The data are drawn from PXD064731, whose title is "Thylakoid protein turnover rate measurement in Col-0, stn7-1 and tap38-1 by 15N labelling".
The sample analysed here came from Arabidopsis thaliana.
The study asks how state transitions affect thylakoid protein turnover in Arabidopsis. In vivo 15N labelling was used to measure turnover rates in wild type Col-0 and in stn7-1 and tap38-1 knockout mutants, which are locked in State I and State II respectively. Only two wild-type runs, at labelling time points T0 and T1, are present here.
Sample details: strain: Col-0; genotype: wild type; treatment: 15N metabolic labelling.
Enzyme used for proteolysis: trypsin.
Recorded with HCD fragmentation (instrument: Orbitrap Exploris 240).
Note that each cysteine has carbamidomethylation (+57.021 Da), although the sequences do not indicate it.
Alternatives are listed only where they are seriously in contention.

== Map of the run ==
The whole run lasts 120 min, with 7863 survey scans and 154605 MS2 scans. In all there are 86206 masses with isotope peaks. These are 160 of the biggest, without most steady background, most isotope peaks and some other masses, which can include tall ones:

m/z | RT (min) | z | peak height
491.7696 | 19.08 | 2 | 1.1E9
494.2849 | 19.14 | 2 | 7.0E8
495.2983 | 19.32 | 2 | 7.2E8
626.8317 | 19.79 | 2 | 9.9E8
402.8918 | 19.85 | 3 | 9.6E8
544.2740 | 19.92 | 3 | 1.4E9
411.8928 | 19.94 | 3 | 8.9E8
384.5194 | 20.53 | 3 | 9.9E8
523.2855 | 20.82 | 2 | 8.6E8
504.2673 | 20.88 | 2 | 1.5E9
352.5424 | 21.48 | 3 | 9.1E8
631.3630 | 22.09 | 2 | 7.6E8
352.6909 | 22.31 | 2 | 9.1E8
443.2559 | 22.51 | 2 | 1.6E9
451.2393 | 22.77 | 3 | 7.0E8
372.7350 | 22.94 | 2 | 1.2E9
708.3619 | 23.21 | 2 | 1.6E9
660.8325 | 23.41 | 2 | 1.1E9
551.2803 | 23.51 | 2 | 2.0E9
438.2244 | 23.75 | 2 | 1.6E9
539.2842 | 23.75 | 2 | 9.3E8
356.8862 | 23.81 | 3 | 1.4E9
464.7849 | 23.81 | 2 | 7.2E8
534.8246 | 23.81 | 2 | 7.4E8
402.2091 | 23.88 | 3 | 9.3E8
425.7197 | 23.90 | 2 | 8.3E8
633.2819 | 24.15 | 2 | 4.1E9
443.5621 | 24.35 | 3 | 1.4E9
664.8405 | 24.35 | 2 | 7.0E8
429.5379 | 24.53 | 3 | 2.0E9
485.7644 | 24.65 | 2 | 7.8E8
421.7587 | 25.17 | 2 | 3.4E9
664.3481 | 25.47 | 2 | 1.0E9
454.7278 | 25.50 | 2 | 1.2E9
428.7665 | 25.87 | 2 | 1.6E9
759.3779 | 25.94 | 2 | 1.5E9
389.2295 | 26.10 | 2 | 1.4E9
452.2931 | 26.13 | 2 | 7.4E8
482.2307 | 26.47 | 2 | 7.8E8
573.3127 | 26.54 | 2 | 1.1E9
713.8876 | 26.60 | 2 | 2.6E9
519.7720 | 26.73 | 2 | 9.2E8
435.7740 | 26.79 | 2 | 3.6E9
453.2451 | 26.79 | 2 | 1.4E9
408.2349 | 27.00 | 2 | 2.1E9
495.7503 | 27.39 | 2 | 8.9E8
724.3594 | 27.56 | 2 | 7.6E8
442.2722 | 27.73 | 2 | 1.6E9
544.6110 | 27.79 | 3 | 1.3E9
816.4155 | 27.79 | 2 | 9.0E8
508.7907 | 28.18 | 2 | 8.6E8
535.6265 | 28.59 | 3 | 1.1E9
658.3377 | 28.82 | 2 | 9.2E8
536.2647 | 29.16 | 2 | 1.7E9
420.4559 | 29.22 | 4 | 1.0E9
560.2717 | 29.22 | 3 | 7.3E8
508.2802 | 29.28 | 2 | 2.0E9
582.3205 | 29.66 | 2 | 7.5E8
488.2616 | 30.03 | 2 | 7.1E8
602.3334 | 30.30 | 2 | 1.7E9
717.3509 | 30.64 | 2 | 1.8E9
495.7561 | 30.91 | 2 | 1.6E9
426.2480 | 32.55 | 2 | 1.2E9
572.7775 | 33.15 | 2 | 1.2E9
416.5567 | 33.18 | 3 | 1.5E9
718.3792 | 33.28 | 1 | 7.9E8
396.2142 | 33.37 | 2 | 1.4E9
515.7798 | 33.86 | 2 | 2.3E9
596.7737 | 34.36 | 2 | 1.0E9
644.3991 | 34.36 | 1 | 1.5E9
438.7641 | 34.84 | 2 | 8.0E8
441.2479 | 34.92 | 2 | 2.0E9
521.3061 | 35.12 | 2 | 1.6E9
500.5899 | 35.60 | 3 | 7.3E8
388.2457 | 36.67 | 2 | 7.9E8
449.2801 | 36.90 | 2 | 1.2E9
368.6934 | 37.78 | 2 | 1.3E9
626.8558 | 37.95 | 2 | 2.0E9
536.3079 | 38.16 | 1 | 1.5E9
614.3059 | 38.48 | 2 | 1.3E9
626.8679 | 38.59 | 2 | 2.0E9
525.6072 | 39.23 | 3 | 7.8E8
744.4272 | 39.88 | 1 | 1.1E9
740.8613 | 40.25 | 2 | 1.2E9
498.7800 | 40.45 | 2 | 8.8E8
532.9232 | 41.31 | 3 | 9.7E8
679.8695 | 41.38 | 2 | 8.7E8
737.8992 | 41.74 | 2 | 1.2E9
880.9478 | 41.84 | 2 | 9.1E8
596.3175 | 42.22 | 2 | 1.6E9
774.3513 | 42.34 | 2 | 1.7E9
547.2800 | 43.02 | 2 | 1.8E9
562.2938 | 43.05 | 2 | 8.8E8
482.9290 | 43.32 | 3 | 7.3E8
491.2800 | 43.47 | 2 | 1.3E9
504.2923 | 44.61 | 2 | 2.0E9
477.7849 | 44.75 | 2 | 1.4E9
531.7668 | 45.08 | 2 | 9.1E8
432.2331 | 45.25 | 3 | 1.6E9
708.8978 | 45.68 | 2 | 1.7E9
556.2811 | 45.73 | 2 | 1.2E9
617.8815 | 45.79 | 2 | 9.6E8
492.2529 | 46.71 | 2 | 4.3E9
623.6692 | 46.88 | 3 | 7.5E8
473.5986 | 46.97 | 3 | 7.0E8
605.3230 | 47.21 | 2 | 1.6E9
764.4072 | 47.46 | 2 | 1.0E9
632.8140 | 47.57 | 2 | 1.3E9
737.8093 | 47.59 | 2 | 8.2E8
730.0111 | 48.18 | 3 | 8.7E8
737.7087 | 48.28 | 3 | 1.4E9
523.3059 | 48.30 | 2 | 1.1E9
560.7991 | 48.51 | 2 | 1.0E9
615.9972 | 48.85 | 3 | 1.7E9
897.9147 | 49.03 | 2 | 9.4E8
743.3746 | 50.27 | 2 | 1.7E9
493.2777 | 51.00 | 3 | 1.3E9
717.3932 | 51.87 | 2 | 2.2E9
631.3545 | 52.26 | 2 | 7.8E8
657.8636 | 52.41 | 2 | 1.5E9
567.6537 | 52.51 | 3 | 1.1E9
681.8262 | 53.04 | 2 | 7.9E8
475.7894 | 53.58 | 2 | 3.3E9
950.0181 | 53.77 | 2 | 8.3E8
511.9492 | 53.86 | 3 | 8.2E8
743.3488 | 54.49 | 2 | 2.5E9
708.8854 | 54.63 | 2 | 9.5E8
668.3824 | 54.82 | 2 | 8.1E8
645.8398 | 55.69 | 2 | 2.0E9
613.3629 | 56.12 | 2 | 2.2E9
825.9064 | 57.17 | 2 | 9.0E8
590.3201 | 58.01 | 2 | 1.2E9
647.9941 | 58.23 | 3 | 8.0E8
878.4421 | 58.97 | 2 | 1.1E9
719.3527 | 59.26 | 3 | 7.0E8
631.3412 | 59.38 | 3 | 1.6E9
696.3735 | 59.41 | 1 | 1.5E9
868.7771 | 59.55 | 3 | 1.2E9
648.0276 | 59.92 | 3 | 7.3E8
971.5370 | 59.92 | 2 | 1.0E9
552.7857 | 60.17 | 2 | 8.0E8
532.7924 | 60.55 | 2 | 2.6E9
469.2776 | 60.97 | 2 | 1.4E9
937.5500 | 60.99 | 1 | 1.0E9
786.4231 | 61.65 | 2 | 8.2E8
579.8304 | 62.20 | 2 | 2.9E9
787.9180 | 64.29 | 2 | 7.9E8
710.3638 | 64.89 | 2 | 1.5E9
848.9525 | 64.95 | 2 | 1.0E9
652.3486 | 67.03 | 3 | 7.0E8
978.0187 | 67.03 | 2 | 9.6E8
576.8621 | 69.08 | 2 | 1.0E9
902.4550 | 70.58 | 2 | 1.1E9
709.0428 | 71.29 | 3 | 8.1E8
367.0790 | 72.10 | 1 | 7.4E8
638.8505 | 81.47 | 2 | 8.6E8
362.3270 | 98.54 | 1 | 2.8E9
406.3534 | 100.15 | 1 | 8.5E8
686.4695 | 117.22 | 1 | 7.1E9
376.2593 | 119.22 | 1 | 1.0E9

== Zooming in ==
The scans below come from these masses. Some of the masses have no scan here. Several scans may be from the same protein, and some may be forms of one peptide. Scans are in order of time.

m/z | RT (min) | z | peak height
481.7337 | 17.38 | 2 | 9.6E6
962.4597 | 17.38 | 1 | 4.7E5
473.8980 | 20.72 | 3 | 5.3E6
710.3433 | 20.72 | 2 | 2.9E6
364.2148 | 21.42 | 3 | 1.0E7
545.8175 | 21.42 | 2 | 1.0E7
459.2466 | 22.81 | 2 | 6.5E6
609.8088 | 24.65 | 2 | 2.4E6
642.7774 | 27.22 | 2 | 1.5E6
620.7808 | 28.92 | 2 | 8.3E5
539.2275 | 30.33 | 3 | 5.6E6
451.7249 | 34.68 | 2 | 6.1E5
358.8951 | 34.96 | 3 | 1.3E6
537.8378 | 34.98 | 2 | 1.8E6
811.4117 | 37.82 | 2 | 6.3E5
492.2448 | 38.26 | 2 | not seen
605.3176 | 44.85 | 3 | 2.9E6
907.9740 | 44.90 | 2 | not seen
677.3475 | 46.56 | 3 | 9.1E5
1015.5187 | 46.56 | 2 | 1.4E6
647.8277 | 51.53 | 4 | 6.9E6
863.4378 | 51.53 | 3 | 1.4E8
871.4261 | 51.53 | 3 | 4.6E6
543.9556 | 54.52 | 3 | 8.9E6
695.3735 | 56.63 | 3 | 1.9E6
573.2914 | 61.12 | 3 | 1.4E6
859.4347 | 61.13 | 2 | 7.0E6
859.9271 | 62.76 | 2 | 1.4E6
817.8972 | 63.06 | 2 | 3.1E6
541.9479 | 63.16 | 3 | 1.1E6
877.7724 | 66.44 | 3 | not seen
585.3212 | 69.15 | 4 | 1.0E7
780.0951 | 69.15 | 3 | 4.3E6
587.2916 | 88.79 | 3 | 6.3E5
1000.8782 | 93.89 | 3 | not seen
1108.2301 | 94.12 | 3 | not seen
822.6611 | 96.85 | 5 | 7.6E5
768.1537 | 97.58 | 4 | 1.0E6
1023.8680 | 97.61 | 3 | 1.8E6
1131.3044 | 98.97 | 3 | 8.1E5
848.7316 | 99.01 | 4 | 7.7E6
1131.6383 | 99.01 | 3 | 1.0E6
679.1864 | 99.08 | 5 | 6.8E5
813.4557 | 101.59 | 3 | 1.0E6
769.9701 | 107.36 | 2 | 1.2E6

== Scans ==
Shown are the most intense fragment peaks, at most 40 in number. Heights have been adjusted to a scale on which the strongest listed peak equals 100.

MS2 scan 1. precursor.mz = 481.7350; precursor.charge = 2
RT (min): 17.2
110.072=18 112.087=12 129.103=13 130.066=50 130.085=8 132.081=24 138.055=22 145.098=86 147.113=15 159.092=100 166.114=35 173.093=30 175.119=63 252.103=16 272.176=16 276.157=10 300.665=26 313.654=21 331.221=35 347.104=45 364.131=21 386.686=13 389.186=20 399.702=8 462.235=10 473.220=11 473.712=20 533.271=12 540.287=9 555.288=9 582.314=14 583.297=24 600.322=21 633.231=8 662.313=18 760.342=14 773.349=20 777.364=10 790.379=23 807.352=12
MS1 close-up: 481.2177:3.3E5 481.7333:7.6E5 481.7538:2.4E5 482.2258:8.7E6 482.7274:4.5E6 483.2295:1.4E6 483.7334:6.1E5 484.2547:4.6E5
Assigned peaks:
y1-H2O	129.10
y1-NH3	130.09
a2	145.10
y1	147.11
immonium W	159.09
b2	173.09
y2	276.16
y6-H2O++	386.69
y3	462.24
prec-NH3++	473.22
y4	533.27
y5	662.31
y6-NH3	773.35
y6	790.38
Proposed peptide: TAQEAWEK
P(correct): 99%
Close rivals: -

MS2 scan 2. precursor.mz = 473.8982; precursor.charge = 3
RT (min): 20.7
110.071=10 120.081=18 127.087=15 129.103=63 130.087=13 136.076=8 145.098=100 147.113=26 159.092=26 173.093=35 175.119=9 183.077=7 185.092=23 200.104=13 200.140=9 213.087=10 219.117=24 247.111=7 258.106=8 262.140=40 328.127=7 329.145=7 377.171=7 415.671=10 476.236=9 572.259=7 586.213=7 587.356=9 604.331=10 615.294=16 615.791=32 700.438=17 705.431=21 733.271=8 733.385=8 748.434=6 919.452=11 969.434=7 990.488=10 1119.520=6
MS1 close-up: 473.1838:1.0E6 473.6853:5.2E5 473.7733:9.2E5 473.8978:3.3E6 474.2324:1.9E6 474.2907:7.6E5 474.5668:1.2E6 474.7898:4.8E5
Compared with scan 1, this peptide measures about 457.22 Da heavier. Recurring here: that scan's b2 and y1. Moved by the same mass: that scan's y3 to 919.45 (y7 here), y4 to 990.49 (y8 here).
Assigned peaks:
y1-H2O	129.10
y1-NH3	130.09
a2	145.10
y1	147.11
immonium W	159.09
b2	173.09
int(AQ)	200.10
y2	262.14
int(AQE)	329.15
y3	377.17
y4	476.24
y5	604.33
y10-H2O++	615.29
y10-NH3++	615.79
y7	919.45
y8	990.49
Proposed peptide: TAQEAWEKVDDK
P(correct): 99%
Close rivals: -

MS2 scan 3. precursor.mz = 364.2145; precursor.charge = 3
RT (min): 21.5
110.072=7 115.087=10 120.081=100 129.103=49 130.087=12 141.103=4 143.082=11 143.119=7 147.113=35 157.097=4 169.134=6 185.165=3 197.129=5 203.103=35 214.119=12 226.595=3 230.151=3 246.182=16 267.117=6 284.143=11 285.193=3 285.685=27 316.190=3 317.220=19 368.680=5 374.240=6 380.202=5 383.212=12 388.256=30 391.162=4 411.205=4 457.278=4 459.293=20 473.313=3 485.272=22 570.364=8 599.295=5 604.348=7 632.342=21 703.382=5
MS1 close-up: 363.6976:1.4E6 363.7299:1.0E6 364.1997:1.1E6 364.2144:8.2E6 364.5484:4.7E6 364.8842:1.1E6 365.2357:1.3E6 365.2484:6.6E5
Assigned peaks:
int(AA-CO)	115.09
immonium F	120.08
y1-H2O	129.10
y1-NH3	130.09
int(AA)	143.08
y1	147.11
int(AAA)	214.12
y5++	230.15
y2	246.18
y3	317.22
y4	388.26
int(EGGF)	391.16
a5	457.28
y5	459.29
b5	485.27
a6	604.35
b6	632.34
b7	703.38
Proposed peptide: KLEGGFAAAVK
P(correct): 99%
Close rivals: -

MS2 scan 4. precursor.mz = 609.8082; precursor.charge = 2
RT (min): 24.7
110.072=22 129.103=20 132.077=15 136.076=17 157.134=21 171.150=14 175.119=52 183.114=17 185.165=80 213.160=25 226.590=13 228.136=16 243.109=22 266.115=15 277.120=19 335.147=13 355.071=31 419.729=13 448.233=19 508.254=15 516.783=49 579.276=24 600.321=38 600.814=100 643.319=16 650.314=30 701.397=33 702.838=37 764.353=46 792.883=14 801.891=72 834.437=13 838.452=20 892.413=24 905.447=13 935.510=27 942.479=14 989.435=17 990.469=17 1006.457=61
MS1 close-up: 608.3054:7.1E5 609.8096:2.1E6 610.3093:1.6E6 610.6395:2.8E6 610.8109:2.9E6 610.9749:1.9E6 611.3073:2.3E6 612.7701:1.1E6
Assigned peaks:
y1	175.12
a2	185.17
b2	213.16
int(NQ)	243.11
y2	335.15
y3	448.23
y4	579.28
y5	650.31
y6	764.35
y7	892.41
y8-NH3	989.44
y8	1006.46
Proposed peptide: LVNQNAMLCR
P(correct): 99%
Close rivals: -

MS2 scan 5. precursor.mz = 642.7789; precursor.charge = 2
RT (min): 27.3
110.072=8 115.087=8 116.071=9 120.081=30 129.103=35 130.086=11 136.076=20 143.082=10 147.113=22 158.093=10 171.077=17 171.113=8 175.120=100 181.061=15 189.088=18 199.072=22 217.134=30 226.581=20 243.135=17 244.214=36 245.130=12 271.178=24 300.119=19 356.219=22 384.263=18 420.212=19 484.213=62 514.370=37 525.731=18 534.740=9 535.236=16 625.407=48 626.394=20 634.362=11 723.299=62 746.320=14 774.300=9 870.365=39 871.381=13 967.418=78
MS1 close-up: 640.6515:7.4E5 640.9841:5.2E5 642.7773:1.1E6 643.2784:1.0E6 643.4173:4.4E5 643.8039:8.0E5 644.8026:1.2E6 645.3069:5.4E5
Assigned peaks:
immonium F	120.08
y1-H2O	129.10
y1-NH3	130.09
y1	147.11
a2	189.09
b2-H2O	199.07
int(PF-CO)	217.13
int(PF)	245.13
b3-H2O	300.12
y4	420.21
y9++	484.21
y10-H2O++	525.73
y10++	534.74
y5	535.24
y7	723.30
y8	870.37
y9	967.42
Proposed peptide: ESTPFGMDSGEK
P(correct): 99%
Close rivals: -

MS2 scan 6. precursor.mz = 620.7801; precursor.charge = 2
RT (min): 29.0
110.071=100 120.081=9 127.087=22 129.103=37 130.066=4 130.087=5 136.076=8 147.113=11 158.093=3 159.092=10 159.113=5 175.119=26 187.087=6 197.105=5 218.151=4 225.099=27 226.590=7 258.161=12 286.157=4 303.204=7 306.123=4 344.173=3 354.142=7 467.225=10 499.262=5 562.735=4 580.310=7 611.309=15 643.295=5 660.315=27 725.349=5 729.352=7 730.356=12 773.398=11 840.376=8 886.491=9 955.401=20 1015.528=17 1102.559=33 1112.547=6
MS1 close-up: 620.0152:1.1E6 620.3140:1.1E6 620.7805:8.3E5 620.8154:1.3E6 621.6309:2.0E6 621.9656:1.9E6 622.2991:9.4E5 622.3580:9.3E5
Assigned peaks:
y1-H2O	129.10
y1-NH3	130.09
immonium Y	136.08
y1	147.11
immonium W	159.09
a2	258.16
b2	286.16
y3	303.20
y10-NH3++	562.74
y7	725.35
y8	840.38
y9	955.40
Proposed peptide: VWDDGSYDGVK
P(correct): 99%
Close rivals: -
Probably mixed in: HSELIPCLDR, 2+, precursor 620.31. Ions: y1 175.12, b2 225.10, b3 354.14, b4 467.23, b5 580.31, y5 660.32, y6 773.40, y8 1015.53, y9 1102.56

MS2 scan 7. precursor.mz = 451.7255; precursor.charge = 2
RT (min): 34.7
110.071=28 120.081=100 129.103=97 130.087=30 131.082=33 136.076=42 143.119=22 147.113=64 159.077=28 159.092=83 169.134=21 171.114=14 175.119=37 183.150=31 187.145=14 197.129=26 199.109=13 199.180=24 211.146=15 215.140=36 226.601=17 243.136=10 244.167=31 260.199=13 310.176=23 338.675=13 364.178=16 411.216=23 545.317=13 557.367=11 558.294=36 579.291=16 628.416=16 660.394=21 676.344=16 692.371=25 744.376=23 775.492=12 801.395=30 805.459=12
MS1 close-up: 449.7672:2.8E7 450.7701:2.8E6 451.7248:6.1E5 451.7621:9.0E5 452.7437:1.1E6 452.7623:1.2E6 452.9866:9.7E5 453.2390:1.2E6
Assigned peaks:
immonium F	120.08
y1-H2O	129.10
y1-NH3	130.09
a2	131.08
immonium Y	136.08
y1	147.11
b2	159.08
immonium W	159.09
y2	310.18
y5-NH3++	364.18
y4	558.29
y5	744.38
y6	801.40
Proposed peptide: TGWFTYK
P(correct): 99%
Close rivals: -

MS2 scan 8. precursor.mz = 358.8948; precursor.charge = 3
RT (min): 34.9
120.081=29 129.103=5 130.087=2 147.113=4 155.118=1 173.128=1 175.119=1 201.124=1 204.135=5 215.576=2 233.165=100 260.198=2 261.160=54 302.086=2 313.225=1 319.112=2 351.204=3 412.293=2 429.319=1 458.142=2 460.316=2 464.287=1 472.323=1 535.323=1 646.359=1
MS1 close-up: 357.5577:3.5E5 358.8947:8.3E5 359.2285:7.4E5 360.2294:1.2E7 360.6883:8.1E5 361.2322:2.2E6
Assigned peaks:
immonium F	120.08
y1-H2O	129.10
y1-NH3	130.09
y1	147.11
y2	204.14
b3	313.23
y3	351.20
b4	412.29
y4	464.29
y5	535.32
y6-NH3	646.36
Proposed peptide: KLAVQALFGK
P(correct): 99%
Close rivals: -

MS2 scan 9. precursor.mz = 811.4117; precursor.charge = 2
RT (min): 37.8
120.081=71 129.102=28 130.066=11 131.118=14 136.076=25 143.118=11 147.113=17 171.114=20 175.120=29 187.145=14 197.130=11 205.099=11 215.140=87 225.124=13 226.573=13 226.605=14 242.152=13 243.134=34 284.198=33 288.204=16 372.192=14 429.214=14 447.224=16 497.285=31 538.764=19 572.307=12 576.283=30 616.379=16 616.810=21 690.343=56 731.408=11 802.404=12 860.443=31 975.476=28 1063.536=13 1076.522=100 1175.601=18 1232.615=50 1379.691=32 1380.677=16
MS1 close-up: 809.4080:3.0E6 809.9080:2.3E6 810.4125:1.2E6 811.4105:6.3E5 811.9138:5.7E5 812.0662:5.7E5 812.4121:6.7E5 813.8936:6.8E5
Assigned peaks:
immonium F	120.08
y1	175.12
int(FG)	205.10
a2	215.14
b2-H2O	225.12
b2	243.13
y2	288.20
b3-H2O	372.19
b4-H2O	429.21
b4	447.22
y9++	538.76
y5	616.38
y11++	616.81
y12++	690.34
y6	731.41
prec-H2O++	802.40
y7	860.44
y8	975.48
y9	1076.52
y10	1175.60
y11	1232.62
y12	1379.69
Proposed peptide: EIFGVTDEDAEKLR
P(correct): 99%
Close rivals: -

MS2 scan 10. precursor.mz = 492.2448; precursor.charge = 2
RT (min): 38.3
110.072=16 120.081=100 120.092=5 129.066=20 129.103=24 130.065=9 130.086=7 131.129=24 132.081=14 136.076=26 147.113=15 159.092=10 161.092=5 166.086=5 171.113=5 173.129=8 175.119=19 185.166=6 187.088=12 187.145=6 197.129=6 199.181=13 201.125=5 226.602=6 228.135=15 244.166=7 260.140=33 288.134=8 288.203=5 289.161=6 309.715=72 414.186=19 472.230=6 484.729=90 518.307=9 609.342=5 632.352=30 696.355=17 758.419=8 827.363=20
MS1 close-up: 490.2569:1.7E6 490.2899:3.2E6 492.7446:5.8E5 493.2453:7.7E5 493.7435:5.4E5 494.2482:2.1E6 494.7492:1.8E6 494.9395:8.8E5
Assigned peaks:
immonium F	120.08
immonium W	159.09
y1	175.12
a2	260.14
b2	288.13
y4-CH4SO	518.31
y5-CH4SO	632.35
y5	696.36
Proposed peptide: TWNFIM[Oxidation]R
P(correct): 80%
Close rivals: -

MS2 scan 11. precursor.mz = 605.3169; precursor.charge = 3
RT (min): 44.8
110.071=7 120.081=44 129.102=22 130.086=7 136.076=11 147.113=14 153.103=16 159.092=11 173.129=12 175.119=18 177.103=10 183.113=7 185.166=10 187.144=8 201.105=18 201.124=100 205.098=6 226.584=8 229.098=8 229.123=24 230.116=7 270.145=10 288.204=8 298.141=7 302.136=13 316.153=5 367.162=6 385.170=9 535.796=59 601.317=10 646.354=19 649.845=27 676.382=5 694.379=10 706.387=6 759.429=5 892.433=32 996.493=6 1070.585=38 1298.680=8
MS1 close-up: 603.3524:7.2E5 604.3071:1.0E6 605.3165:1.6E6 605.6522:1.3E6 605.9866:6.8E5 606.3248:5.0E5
Assigned peaks:
y1-H2O	129.10
y1-NH3	130.09
y1	147.11
a2	201.12
b3-H2O	298.14
b3	316.15
b4-H2O	385.17
y9++	535.80
y10++	601.32
y11++	649.85
y12++	706.39
y9	1070.59
y11	1298.68
Proposed peptide: DLSSLPMPNEEKVNLK
P(correct): 90%
Close rivals: -

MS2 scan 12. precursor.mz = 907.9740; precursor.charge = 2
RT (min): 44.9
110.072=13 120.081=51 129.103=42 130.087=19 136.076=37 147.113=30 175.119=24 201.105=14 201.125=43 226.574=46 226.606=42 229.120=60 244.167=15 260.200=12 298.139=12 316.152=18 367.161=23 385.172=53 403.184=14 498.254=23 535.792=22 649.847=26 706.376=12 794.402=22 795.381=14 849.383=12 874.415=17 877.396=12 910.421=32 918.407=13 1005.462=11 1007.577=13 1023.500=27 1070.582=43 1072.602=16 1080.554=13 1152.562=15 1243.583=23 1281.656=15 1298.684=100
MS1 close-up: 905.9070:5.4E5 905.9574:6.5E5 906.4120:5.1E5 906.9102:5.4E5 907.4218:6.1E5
Assigned peaks:
y1-H2O	129.10
y1-NH3	130.09
y1	147.11
a2	201.13
b2	229.12
y2	260.20
b3-H2O	298.14
b3	316.15
b4-H2O	385.17
b4	403.18
b5-H2O	498.25
y9++	535.79
y11++	649.85
y9	1070.58
y11-NH3	1281.66
y11	1298.68
Proposed peptide: DLSSLPMPNEEKVNLK at M+1
P(correct): 90%
Close rivals: -

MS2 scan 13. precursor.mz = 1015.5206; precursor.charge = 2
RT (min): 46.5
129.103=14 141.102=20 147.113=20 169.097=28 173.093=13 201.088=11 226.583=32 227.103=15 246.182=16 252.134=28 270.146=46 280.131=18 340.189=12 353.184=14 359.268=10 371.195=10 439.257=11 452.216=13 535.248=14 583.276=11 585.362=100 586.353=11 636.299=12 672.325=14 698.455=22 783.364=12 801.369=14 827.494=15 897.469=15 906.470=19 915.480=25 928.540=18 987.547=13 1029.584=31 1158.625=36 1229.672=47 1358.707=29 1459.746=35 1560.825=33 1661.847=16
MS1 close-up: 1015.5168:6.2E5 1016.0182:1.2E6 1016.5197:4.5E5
Assigned peaks:
y1-H2O	129.10
int(AP-CO)	141.10
y1	147.11
int(AP)	169.10
a2	173.09
b2	201.09
int(PE)	227.10
y2	246.18
a3	270.15
b3-H2O	280.13
int(ELP)	340.19
y3	359.27
int(PATT)	371.20
int(PEIV)	439.26
b5-H2O	452.22
y5	585.36
b7	672.33
y6	698.46
b8-H2O	783.36
b8	801.37
y7	827.49
y17-H2O++	906.47
y17++	915.48
y8	928.54
y9	1029.58
y10	1158.63
y11	1229.67
y12	1358.71
y13	1459.75
y14	1560.83
y15	1661.85
Proposed peptide: EAPATTTEAETTELPEIVK
P(correct): 99%
Close rivals: -

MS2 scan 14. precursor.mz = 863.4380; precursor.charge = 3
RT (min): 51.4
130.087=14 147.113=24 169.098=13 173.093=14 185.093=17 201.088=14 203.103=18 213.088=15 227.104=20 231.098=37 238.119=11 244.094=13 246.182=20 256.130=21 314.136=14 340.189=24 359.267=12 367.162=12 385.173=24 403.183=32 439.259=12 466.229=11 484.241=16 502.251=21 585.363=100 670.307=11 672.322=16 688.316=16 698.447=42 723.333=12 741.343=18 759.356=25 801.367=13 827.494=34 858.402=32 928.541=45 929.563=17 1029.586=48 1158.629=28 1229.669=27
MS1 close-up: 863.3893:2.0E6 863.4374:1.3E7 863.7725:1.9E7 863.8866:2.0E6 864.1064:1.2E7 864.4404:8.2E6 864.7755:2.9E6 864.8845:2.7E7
Compared with scan 13, the neutral mass is about 558.27 Da heavier. The peaks in common include scan 13's y3, y5, y6, y7, y8, y9, y10 and y11. Moved by the same mass: scan 13's b2 to 759.36 (b8 here).
Assigned peaks:
y1-NH3	130.09
y1	147.11
int(AP)	169.10
b2	173.09
int(TT-H2O)	185.09
int(EA)	201.09
int(TT)	203.10
int(TE-H2O)	213.09
int(PE)	227.10
int(TE)	231.10
y2	246.18
b3-H2O	256.13
int(ELP)	340.19
y3	359.27
b4-H2O	385.17
b4	403.18
int(PEIV)	439.26
b5-H2O	484.24
b5	502.25
y5	585.36
b7-H2O	670.31
b7	688.32
y6	698.45
b8-H2O	741.34
b8	759.36
y7	827.49
y8	928.54
y9	1029.59
y10	1158.63
y11	1229.67
Proposed peptide: ATTEVGEAPATTTEAETTELPEIVK
P(correct): 99%
Close rivals: -

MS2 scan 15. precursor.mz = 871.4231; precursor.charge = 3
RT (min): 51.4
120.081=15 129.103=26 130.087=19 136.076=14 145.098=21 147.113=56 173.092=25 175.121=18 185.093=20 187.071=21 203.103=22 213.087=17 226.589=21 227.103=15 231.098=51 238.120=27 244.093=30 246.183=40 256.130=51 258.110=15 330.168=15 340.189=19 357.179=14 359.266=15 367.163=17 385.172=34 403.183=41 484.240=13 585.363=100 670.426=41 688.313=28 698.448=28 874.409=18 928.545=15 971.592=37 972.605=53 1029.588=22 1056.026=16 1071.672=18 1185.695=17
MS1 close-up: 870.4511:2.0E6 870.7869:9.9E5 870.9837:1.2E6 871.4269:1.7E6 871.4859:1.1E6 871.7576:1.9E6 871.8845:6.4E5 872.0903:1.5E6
Assigned peaks:
y1-H2O	129.10
y1-NH3	130.09
a2	145.10
y1	147.11
b2	173.09
int(TT-H2O)	185.09
int(GE)	187.07
int(TT)	203.10
int(TE-H2O)	213.09
int(PE)	227.10
int(TE)	231.10
y2	246.18
b3-H2O	256.13
int(GEA)	258.11
int(TEV)	330.17
int(ELP)	340.19
int(VGEA)	357.18
y3	359.27
b4-H2O	385.17
b4	403.18
b5-H2O	484.24
y5	585.36
b7	688.31
y6	698.45
y8	928.55
y9	1029.59
Proposed peptide: ATTEVGEAPATTTEAETTELPEIVK and an aluminium ion in place of three protons (+23.958 Da), position not fixed by the fragments
P(correct): 40%
Close rivals: -

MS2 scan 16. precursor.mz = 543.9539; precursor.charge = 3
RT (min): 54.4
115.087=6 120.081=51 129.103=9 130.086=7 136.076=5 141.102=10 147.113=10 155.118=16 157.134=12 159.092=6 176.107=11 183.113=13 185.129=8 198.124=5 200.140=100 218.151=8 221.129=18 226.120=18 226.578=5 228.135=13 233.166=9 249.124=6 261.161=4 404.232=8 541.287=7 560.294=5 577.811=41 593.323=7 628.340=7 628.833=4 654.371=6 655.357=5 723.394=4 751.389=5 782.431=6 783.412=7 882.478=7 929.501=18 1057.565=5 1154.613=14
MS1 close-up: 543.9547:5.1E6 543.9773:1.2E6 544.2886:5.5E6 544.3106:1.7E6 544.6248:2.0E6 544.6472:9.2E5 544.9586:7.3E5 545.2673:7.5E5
Assigned peaks:
immonium F	120.08
y1-H2O	129.10
y1-NH3	130.09
y1	147.11
immonium W	159.09
int(PQ-CO)	198.12
a2	200.14
y2	218.15
int(FT-CO)	221.13
int(PQ)	226.12
b2	228.14
int(IF-CO)	233.17
int(FT)	249.12
int(IF)	261.16
y3	404.23
y4	541.29
y9++	577.81
y10++	628.34
y5	654.37
int(PQFQLH)	751.39
y6	782.43
y7	929.50
y8	1057.57
y9	1154.61
Proposed peptide: NIFTPQFQLHWAK
P(correct): 90%
Close rivals: -

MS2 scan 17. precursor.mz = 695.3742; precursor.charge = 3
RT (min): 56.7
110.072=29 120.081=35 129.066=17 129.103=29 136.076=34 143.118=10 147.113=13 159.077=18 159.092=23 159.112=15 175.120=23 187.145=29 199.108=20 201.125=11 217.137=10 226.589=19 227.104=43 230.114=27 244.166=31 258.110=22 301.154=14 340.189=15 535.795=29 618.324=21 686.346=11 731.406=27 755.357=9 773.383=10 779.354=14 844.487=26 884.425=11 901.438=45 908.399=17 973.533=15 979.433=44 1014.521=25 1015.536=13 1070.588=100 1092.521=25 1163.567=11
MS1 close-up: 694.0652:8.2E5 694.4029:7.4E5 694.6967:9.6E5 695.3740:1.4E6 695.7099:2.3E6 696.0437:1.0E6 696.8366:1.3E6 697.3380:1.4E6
Assigned peaks:
y1	175.12
y5-NH3++	301.15
int(IPE)	340.19
y9++	535.80
y5	618.32
b7	686.35
y6	731.41
b8	773.38
y7	844.49
b9-NH3	884.43
b9	901.44
y8	973.53
b10	1014.52
y9	1070.59
Proposed peptide: KASGLNDSQIPEILNEISR
P(correct): 99%
Close rivals: -

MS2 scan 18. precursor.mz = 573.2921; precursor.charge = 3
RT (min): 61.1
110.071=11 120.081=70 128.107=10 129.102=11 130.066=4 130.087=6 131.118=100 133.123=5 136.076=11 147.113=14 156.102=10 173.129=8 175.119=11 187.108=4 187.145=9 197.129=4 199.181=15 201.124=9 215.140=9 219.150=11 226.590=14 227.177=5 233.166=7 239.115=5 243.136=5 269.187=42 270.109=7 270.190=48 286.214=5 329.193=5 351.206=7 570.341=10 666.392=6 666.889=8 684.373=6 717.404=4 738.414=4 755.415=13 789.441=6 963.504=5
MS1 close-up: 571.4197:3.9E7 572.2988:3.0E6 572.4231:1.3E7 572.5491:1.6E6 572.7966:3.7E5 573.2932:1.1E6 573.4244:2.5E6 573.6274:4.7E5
Assigned peaks:
immonium F	120.08
y1-H2O	129.10
y1-NH3	130.09
immonium Y	136.08
y1	147.11
a2	173.13
y2-NH3	187.11
b2	201.12
y3	351.21
y6	684.37
y7	755.42
Proposed peptide: LSGSSGFNNVAGYIFGK
P(correct): 90%
Close rivals: -

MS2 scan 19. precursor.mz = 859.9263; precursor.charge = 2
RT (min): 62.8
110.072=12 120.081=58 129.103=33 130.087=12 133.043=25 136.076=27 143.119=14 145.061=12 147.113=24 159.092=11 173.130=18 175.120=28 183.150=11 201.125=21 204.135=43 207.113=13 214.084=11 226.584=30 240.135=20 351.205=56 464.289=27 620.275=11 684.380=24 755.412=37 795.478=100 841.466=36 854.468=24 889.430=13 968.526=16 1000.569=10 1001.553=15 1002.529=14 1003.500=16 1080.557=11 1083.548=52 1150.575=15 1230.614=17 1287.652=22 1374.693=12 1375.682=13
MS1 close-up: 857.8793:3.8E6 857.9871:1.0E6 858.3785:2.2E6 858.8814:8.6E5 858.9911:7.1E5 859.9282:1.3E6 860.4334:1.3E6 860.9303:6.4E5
Against scan 18, the neutral mass is about 0.98 Da heavier. Recurring here: that scan's b2, y1, y3, y6 and y7.
Assigned peaks:
immonium F	120.08
y1-H2O	129.10
y1-NH3	130.09
immonium Y	136.08
int(SG)	145.06
y1	147.11
a2	173.13
b2	201.13
y2	204.14
b3-H2O	240.14
y3	351.21
y4	464.29
y6	684.38
y7	755.41
y8	854.47
y9	968.53
y10	1083.55
y11	1230.61
y12	1287.65
y13	1374.69
Proposed peptide: LSGSSGFN[Deamidated]NVAGYIFGK
P(correct): 95%
Close rivals: -

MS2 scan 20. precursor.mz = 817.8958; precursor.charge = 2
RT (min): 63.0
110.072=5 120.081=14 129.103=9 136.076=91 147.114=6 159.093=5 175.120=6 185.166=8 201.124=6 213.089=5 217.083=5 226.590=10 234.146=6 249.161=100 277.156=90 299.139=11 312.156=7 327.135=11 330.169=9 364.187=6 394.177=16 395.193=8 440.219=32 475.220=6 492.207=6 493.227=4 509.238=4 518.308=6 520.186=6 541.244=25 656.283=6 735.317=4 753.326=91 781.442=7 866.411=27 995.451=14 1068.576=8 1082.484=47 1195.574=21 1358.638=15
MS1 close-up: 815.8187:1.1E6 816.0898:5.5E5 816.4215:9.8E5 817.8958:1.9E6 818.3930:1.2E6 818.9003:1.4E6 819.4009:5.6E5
Assigned peaks:
immonium F	120.08
y1-H2O	129.10
immonium Y	136.08
y1	147.11
int(LS)	201.12
int(PD)	213.09
int(SE)	217.08
y2	234.15
a2	249.16
b2	277.16
int(YY-CO)	299.14
int(LSE-H2O)	312.16
int(YY)	327.14
int(LSE)	330.17
int(YLS)	364.19
y3	394.18
b3	440.22
int(YLSE)	493.23
int(PDFC)	520.19
y4	541.24
y6-H2O	735.32
y6	753.33
y7	866.41
y8	995.45
y9	1082.48
y10	1195.57
y11	1358.64
Proposed peptide: IYYLSELPDFCSK
P(correct): 99%
Close rivals: -

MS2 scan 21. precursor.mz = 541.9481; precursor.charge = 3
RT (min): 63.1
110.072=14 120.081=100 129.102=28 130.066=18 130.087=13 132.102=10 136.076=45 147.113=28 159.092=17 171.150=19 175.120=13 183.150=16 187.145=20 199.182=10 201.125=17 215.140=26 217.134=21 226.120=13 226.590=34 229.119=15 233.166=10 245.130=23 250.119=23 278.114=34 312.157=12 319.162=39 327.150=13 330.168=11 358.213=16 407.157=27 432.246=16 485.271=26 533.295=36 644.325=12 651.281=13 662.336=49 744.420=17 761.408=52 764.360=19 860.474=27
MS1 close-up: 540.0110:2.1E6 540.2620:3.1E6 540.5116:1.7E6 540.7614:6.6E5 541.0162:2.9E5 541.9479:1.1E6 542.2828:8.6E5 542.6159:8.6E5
Assigned peaks:
immonium F	120.08
y1-H2O	129.10
y1-NH3	130.09
immonium Y	136.08
y1	147.11
int(TI-CO)	187.15
int(VE-CO)	201.13
int(TI)	215.14
int(PF-CO)	217.13
int(VE)	229.12
int(PF)	245.13
a2	250.12
b2	278.11
int(VET-H2O)	312.16
y3	319.16
int(VET)	330.17
int(PFI)	358.21
b3	407.16
y4	432.25
y5	533.30
y6-H2O	644.33
b5	651.28
y6	662.34
y7	761.41
b6	764.36
y8	860.47
Proposed peptide: NYEPFIVVETIGDK
P(correct): 99%
Close rivals: -

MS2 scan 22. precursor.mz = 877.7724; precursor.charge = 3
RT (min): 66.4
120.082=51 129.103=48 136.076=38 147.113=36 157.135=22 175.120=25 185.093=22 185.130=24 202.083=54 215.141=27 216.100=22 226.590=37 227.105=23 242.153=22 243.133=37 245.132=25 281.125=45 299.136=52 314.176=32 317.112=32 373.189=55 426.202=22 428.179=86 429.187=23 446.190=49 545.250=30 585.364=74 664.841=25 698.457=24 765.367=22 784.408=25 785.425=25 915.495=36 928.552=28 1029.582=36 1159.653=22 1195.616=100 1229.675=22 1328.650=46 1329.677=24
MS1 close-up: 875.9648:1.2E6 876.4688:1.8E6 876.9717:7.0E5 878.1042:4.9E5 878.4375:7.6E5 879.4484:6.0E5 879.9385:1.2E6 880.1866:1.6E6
Assigned peaks:
y1-H2O	129.10
y1	147.11
b2	216.10
b3-H2O	299.14
b4-H2O	428.18
b4	446.19
b5	545.25
y5	585.36
y6	698.46
y17++	915.50
y8	928.55
y9	1029.58
y11	1229.68
Proposed peptide: [Carbamyl]-ATTEVGEAPATTTEAETTELPEIVK
P(correct): 40%
Close rivals: -

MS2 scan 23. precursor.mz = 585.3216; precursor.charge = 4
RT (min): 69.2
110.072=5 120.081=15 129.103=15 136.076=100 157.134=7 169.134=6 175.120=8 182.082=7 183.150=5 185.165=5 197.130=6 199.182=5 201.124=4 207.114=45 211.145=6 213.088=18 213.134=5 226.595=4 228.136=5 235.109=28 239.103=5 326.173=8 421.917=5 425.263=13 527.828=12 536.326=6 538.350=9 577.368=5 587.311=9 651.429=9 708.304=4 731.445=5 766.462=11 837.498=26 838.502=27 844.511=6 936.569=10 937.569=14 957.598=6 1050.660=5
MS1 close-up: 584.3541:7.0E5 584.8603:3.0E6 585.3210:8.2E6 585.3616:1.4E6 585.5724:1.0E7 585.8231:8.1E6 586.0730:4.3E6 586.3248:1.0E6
Assigned peaks:
immonium H	110.07
immonium F	120.08
immonium Y	136.08
y1	175.12
a2	207.11
int(PD)	213.09
y3++	213.13
int(LN)	228.14
b2	235.11
int(PDL)	326.17
y3	425.26
y4	538.35
y5	651.43
y6	766.46
y7	837.50
y7 iso1	838.50
y8	936.57
Proposed peptide: YALNEKPFNPDLVADLIHLR
P(correct): 90%
Close rivals: -

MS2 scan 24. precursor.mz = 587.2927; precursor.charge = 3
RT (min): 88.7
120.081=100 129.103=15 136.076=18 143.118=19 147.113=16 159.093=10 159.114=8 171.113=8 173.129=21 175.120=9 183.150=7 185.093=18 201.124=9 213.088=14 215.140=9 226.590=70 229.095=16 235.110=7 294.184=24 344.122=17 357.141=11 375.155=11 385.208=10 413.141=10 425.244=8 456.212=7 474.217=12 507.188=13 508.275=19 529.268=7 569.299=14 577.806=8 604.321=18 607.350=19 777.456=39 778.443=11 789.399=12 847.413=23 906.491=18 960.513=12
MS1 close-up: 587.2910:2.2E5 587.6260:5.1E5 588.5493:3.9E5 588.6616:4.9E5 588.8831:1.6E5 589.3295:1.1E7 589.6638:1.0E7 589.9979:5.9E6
Assigned peaks:
immonium F	120.08
y1-H2O	129.10
immonium Y	136.08
int(GL-CO)	143.12
y1	147.11
int(GL)	171.11
int(SL-CO)	173.13
int(SL)	201.12
b2	229.10
int(FS)	235.11
y2	294.18
b3	344.12
int(GLVD)	385.21
b4	507.19
y4	508.28
y5	607.35
y7	777.46
y8	906.49
Proposed peptide: NNDYFSLEGLVDVFK
P(correct): 99%
Close rivals: -

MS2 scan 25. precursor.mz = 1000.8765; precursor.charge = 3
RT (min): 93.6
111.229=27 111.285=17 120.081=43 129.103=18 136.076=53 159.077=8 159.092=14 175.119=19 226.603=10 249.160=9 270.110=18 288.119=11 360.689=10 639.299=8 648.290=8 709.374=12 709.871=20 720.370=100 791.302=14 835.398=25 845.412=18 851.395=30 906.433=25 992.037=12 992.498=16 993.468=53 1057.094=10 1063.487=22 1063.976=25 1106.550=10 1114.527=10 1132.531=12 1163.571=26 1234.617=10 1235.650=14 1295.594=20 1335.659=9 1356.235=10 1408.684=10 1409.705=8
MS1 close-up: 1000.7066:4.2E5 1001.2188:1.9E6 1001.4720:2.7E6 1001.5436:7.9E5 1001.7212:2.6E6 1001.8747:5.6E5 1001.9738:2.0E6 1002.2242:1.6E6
Assigned peaks:
immonium F	120.08
immonium W	159.09
y1	175.12
y18++	1106.55
Proposed peptide: KIVFTTVITDLSTCHPTWFHKLVTR
P(correct): 40%
Close rivals: -

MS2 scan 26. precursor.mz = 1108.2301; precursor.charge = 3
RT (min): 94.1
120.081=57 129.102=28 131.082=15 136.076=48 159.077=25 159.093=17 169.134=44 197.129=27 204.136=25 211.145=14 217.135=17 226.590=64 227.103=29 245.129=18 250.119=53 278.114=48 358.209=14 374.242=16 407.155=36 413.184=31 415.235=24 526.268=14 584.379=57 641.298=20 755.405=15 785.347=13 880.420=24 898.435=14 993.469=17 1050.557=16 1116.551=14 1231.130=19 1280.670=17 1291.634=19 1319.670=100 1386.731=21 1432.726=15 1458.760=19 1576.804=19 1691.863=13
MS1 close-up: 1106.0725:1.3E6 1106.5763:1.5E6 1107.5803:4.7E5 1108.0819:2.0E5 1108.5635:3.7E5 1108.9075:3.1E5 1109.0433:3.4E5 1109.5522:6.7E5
Assigned peaks:
immonium F	120.08
y1-H2O	129.10
immonium Y	136.08
y2	204.14
a2	250.12
b2	278.11
int(PFI)	358.21
b3	407.16
y7	755.41
y22++	1116.55
y28++	1458.76
Proposed peptide: NYEPFIVVETIGDKLSGSSGFNNVAGYIFGK
P(correct): 60%
Close rivals: -

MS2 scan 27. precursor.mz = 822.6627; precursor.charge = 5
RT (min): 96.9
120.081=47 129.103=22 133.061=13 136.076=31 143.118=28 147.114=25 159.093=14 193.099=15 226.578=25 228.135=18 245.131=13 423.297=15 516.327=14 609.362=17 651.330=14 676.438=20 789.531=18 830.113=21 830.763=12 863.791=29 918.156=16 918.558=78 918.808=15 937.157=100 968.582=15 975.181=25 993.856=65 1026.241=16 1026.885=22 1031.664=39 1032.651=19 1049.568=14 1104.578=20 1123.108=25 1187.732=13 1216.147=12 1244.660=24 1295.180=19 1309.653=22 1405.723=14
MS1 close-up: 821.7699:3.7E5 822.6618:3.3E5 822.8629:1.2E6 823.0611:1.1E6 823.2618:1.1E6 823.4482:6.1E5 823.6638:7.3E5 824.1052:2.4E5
Assigned peaks:
immonium F	120.08
y1-H2O	129.10
immonium Y	136.08
y1	147.11
immonium W	159.09
int(NL)	228.14
b4	423.30
int(PGVLEL)	609.36
b7	676.44
b8	789.53
y20+++	830.11
y21+++	863.79
y22+++	918.16
b9	918.56
y23+++	937.16
y25+++	993.86
y26+++	1026.89
b10	1031.66
y17++	1049.57
y9	1104.58
y18++	1123.11
b12	1187.73
y19++	1216.15
y20++	1244.66
y21++	1295.18
Proposed peptide: LPLVPGVLELVGIGYTGWFTYKNLVFKPDREALFEK
P(correct): 90%
Close rivals: -

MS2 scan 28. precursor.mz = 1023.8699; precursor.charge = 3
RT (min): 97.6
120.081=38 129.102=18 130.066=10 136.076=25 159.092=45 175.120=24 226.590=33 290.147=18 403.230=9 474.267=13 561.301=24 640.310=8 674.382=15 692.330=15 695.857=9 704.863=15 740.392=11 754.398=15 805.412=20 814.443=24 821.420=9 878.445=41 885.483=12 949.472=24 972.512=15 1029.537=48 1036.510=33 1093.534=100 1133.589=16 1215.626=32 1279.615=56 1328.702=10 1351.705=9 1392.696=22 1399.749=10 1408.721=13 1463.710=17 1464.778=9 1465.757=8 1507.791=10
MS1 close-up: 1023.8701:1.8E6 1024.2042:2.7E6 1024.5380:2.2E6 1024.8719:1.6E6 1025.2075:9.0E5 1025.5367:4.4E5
Assigned peaks:
immonium F	120.08
immonium Y	136.08
immonium W	159.09
y1	175.12
y2	290.15
y3	403.23
y4	474.27
y5	561.30
y12++	640.31
y6	674.38
b6	692.33
b14-H2O++	695.86
b14++	704.86
b15++	754.40
b7	805.41
y8-CH4SO	814.44
y7	821.42
y8	878.45
y9-CH4SO	885.48
b9	949.47
y10-CH4SO	972.51
y11-CH4SO	1029.54
y10	1036.51
y11	1093.53
b11	1133.59
y12	1279.62
y13-CH4SO	1328.70
b13	1351.71
y13	1392.70
b14	1408.72
b15	1507.79
Proposed peptide: VDDKYAIGSLAFAGVVALWGSAGM[Oxidation]ISAIDR
P(correct): 99%
Close rivals: -

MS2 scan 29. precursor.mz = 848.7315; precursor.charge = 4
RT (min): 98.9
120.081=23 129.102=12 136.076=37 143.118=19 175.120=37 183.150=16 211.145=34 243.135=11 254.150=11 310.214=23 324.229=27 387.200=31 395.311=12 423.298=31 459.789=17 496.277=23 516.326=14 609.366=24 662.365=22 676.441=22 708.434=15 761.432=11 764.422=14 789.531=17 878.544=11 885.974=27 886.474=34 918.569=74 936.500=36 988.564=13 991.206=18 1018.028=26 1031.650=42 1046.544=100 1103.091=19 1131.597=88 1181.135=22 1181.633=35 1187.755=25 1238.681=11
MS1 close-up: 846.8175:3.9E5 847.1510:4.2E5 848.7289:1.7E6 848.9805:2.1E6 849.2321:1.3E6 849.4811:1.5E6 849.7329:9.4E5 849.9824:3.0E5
Compared with scan 27, the neutral mass is about 717.38 Da lighter. Shared peaks include that scan's b4, b7, b8, b9, b10 and b12. Shifted by that mass, divided by the ion's charge: that scan's y9 to 387.20 (y3 here), y18++ to 764.42 (y12++ here), y20++ to 885.97 (y14++ here), y21++ to 936.50 (y15++ here).
Assigned peaks:
immonium F	120.08
immonium Y	136.08
y1	175.12
a2	183.15
b2	211.15
int(LE)	243.14
int(VPG)	254.15
int(PLV)	310.21
b3	324.23
y3	387.20
b4	423.30
int(PGVLE)	496.28
int(PGVLEL)	609.37
y5	662.37
b7	676.44
y6	761.43
y12++	764.42
b8	789.53
y14++	885.97
y14++ iso1	886.47
b9	918.57
y15++	936.50
y8	988.56
y16++	1018.03
b10	1031.65
y17++	1046.54
y18++	1103.09
y19++	1131.60
y20++	1181.14
y20++ iso1	1181.63
b12	1187.76
Proposed peptide: LPLVPGVLELVGIGYTGWFTYKNLVFKPDR
P(correct): 85%
Close rivals: PLLVPGVLELVGIGYTGWFTYKNLVFKPDR (15%)
These differ by one swap of neighbours.

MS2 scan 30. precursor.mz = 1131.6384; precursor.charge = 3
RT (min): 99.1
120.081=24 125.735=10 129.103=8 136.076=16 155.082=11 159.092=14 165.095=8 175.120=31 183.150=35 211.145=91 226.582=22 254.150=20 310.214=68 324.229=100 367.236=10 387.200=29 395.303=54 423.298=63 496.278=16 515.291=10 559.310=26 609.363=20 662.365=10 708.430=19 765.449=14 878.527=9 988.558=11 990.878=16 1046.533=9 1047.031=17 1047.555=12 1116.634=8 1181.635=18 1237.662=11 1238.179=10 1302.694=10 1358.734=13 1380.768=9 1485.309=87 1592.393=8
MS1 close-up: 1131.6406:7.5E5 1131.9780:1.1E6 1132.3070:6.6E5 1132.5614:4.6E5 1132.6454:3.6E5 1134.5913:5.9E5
Assigned peaks:
immonium F	120.08
immonium Y	136.08
int(PG)	155.08
immonium W	159.09
y1	175.12
a2	183.15
b2	211.15
int(VPG)	254.15
int(PLV)	310.21
b3	324.23
int(LVPG)	367.24
y3	387.20
a4	395.30
b4	423.30
int(PGVLE)	496.28
y4	515.29
int(PGVLEL)	609.36
y5	662.37
y8	988.56
y17++	1046.53
y17++ iso1	1047.03
y21++	1237.66
y23++	1358.73
y11	1380.77
y26++	1485.31
Proposed peptide: LPLVPGVLELVGIGYTGWFTYKNLVFKPDR at M+1
P(correct): 90%
Close rivals: -

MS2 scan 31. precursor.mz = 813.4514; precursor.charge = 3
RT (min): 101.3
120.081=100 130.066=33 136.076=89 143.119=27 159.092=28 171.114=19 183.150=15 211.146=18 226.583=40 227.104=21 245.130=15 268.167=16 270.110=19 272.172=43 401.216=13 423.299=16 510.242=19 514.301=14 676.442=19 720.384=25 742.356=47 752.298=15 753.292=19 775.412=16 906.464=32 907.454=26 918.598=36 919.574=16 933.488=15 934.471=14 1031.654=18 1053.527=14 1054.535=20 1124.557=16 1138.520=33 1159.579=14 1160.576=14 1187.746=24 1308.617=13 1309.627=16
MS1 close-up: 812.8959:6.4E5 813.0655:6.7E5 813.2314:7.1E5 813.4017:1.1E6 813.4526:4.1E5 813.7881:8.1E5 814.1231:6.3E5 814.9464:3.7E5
Assigned peaks: none
Proposed peptide: unidentified

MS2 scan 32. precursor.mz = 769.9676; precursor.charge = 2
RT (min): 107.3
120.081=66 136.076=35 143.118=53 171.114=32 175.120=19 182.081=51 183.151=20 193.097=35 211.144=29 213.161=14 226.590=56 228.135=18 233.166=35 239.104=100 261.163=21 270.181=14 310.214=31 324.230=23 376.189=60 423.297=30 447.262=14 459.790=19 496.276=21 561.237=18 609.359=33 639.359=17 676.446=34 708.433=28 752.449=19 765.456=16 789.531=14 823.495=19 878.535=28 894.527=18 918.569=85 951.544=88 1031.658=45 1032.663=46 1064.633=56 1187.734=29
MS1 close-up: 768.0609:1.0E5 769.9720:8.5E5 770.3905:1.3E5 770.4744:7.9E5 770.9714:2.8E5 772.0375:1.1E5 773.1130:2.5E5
Compared with scan 29, the neutral mass is about 1852.98 Da lighter. Recurring here: scan 29's b2, b3, b4, b7, b8, b9, b10 and b12.
Assigned peaks:
immonium Y	136.08
y1	182.08
a2	183.15
b2	211.14
int(GIG)	228.14
y2	239.10
int(GVL)	270.18
int(PLV)	310.21
b3	324.23
b4	423.30
int(PGVLE)	496.28
int(PGVLEL)	609.36
b7	676.45
b8	789.53
b9	918.57
b10	1031.66
b10 iso1	1032.66
b12	1187.73
Proposed peptide: LPLVPGVLELVGIGY
P(correct): 99%
Close rivals: -

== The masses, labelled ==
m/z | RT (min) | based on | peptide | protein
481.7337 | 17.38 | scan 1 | TAQEAWEK | CURT1B
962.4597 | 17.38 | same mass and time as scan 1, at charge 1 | TAQEAWEK | CURT1B
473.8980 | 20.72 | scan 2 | TAQEAWEKVDDK | CURT1B
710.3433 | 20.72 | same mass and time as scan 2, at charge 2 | TAQEAWEKVDDK | CURT1B
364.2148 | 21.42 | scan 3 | KLEGGFAAAVK | hypothetical protein (A0A654G2X2)
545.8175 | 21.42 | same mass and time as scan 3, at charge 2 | KLEGGFAAAVK | hypothetical protein (A0A654G2X2)
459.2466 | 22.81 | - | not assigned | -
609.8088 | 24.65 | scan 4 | LVNQNAMLCR | MAH20.10
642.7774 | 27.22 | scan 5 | ESTPFGMDSGEK | JAL23
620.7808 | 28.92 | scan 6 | VWDDGSYDGVK | JAL23
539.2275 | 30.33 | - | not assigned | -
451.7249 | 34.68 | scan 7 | TGWFTYK | CURT1B
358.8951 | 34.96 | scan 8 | KLAVQALFGK | MAH20.10
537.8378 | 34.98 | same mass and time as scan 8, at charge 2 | KLAVQALFGK | MAH20.10
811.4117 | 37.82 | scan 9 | EIFGVTDEDAEKLR | MAH20.10
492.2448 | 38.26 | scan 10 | TWNFIM[Oxidation]R (uncertain) | hypothetical protein (A0A654G2X2), if the peptide is right
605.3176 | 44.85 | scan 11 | DLSSLPMPNEEKVNLK | hypothetical protein (A0A654G2X2)
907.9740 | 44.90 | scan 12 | DLSSLPMPNEEKVNLK at M+1 | hypothetical protein (A0A654G2X2)
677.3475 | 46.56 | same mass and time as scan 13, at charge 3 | EAPATTTEAETTELPEIVK | CURT1B
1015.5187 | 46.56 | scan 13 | EAPATTTEAETTELPEIVK | CURT1B
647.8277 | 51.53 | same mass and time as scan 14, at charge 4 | ATTEVGEAPATTTEAETTELPEIVK | CURT1B
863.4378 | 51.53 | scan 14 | ATTEVGEAPATTTEAETTELPEIVK | CURT1B
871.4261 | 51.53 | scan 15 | ATTEVGEAPATTTEAETTELPEIVK and an aluminium ion in place of three protons (+23.958 Da), position not fixed by the fragments (only a guess) | CURT1B, if the peptide is right
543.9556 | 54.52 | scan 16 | NIFTPQFQLHWAK | hypothetical protein (A0A654G2X2)
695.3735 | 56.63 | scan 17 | KASGLNDSQIPEILNEISR | MAH20.10
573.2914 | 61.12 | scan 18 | LSGSSGFNNVAGYIFGK | hypothetical protein (A0A654G2X2)
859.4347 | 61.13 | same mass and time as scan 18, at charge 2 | LSGSSGFNNVAGYIFGK | hypothetical protein (A0A654G2X2)
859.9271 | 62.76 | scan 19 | LSGSSGFN[Deamidated]NVAGYIFGK | hypothetical protein (A0A654G2X2)
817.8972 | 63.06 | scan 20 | IYYLSELPDFCSK | MAH20.10
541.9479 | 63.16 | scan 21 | NYEPFIVVETIGDK | hypothetical protein (A0A654G2X2)
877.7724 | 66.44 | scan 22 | [Carbamyl]-ATTEVGEAPATTTEAETTELPEIVK (only a guess) | CURT1B, if the peptide is right
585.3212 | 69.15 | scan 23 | YALNEKPFNPDLVADLIHLR | MAH20.10
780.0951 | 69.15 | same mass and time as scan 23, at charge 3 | YALNEKPFNPDLVADLIHLR | MAH20.10
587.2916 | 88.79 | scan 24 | NNDYFSLEGLVDVFK | hypothetical protein (A0A654G2X2)
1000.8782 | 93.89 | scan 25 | KIVFTTVITDLSTCHPTWFHKLVTR (only a guess) | -
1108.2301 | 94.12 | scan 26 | NYEPFIVVETIGDKLSGSSGFNNVAGYIFGK (uncertain) | hypothetical protein (A0A654G2X2), if the peptide is right
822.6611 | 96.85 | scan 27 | LPLVPGVLELVGIGYTGWFTYKNLVFKPDREALFEK | CURT1B
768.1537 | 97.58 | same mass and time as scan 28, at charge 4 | VDDKYAIGSLAFAGVVALWGSAGM[Oxidation]ISAIDR | CURT1B
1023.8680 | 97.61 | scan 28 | VDDKYAIGSLAFAGVVALWGSAGM[Oxidation]ISAIDR | CURT1B
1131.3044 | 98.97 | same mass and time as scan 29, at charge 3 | LPLVPGVLELVGIGYTGWFTYKNLVFKPDR | CURT1B
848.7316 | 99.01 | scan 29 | LPLVPGVLELVGIGYTGWFTYKNLVFKPDR | CURT1B
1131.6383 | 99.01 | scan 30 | LPLVPGVLELVGIGYTGWFTYKNLVFKPDR at M+1 | CURT1B
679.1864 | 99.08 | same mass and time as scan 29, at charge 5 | LPLVPGVLELVGIGYTGWFTYKNLVFKPDR | CURT1B
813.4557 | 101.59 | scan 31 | not assigned | -
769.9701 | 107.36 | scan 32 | LPLVPGVLELVGIGY | CURT1B

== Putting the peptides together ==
- Scans 1, 2, 7, 13, 14, 27, 28, 29, 30 and 32: 9 peptides of Protein CURVATURE THYLAKOID 1B, chloroplastic (CURT1B, Q8LCA1). These scans cover residues 64-162 of its 174 residues. Scans 15 and 22 may belong here too.
- Scans 3, 11, 12, 16, 18, 19, 21 and 24: 6 peptides of hypothetical protein (At5g20140, A0A654G2X2). These scans cover residues 114-126, 181-195, 223-253 and 290-316 of its 378 residues. Scans 10 and 26 may belong here too.
- Scans 4, 8, 9, 17, 20 and 23: 6 peptides of Ribosomal RNA small subunit methyltransferase J (MAH20.10, Q93VT6). These scans cover residues 151-160, 198-236, 260-282 and 290-303 of its 346 residues.
- Scans 5 and 6: 2 peptides of Jacalin-related lectin 23 (JAL23, O80948). These scans cover residues 175-185 and 413-424 of its 459 residues.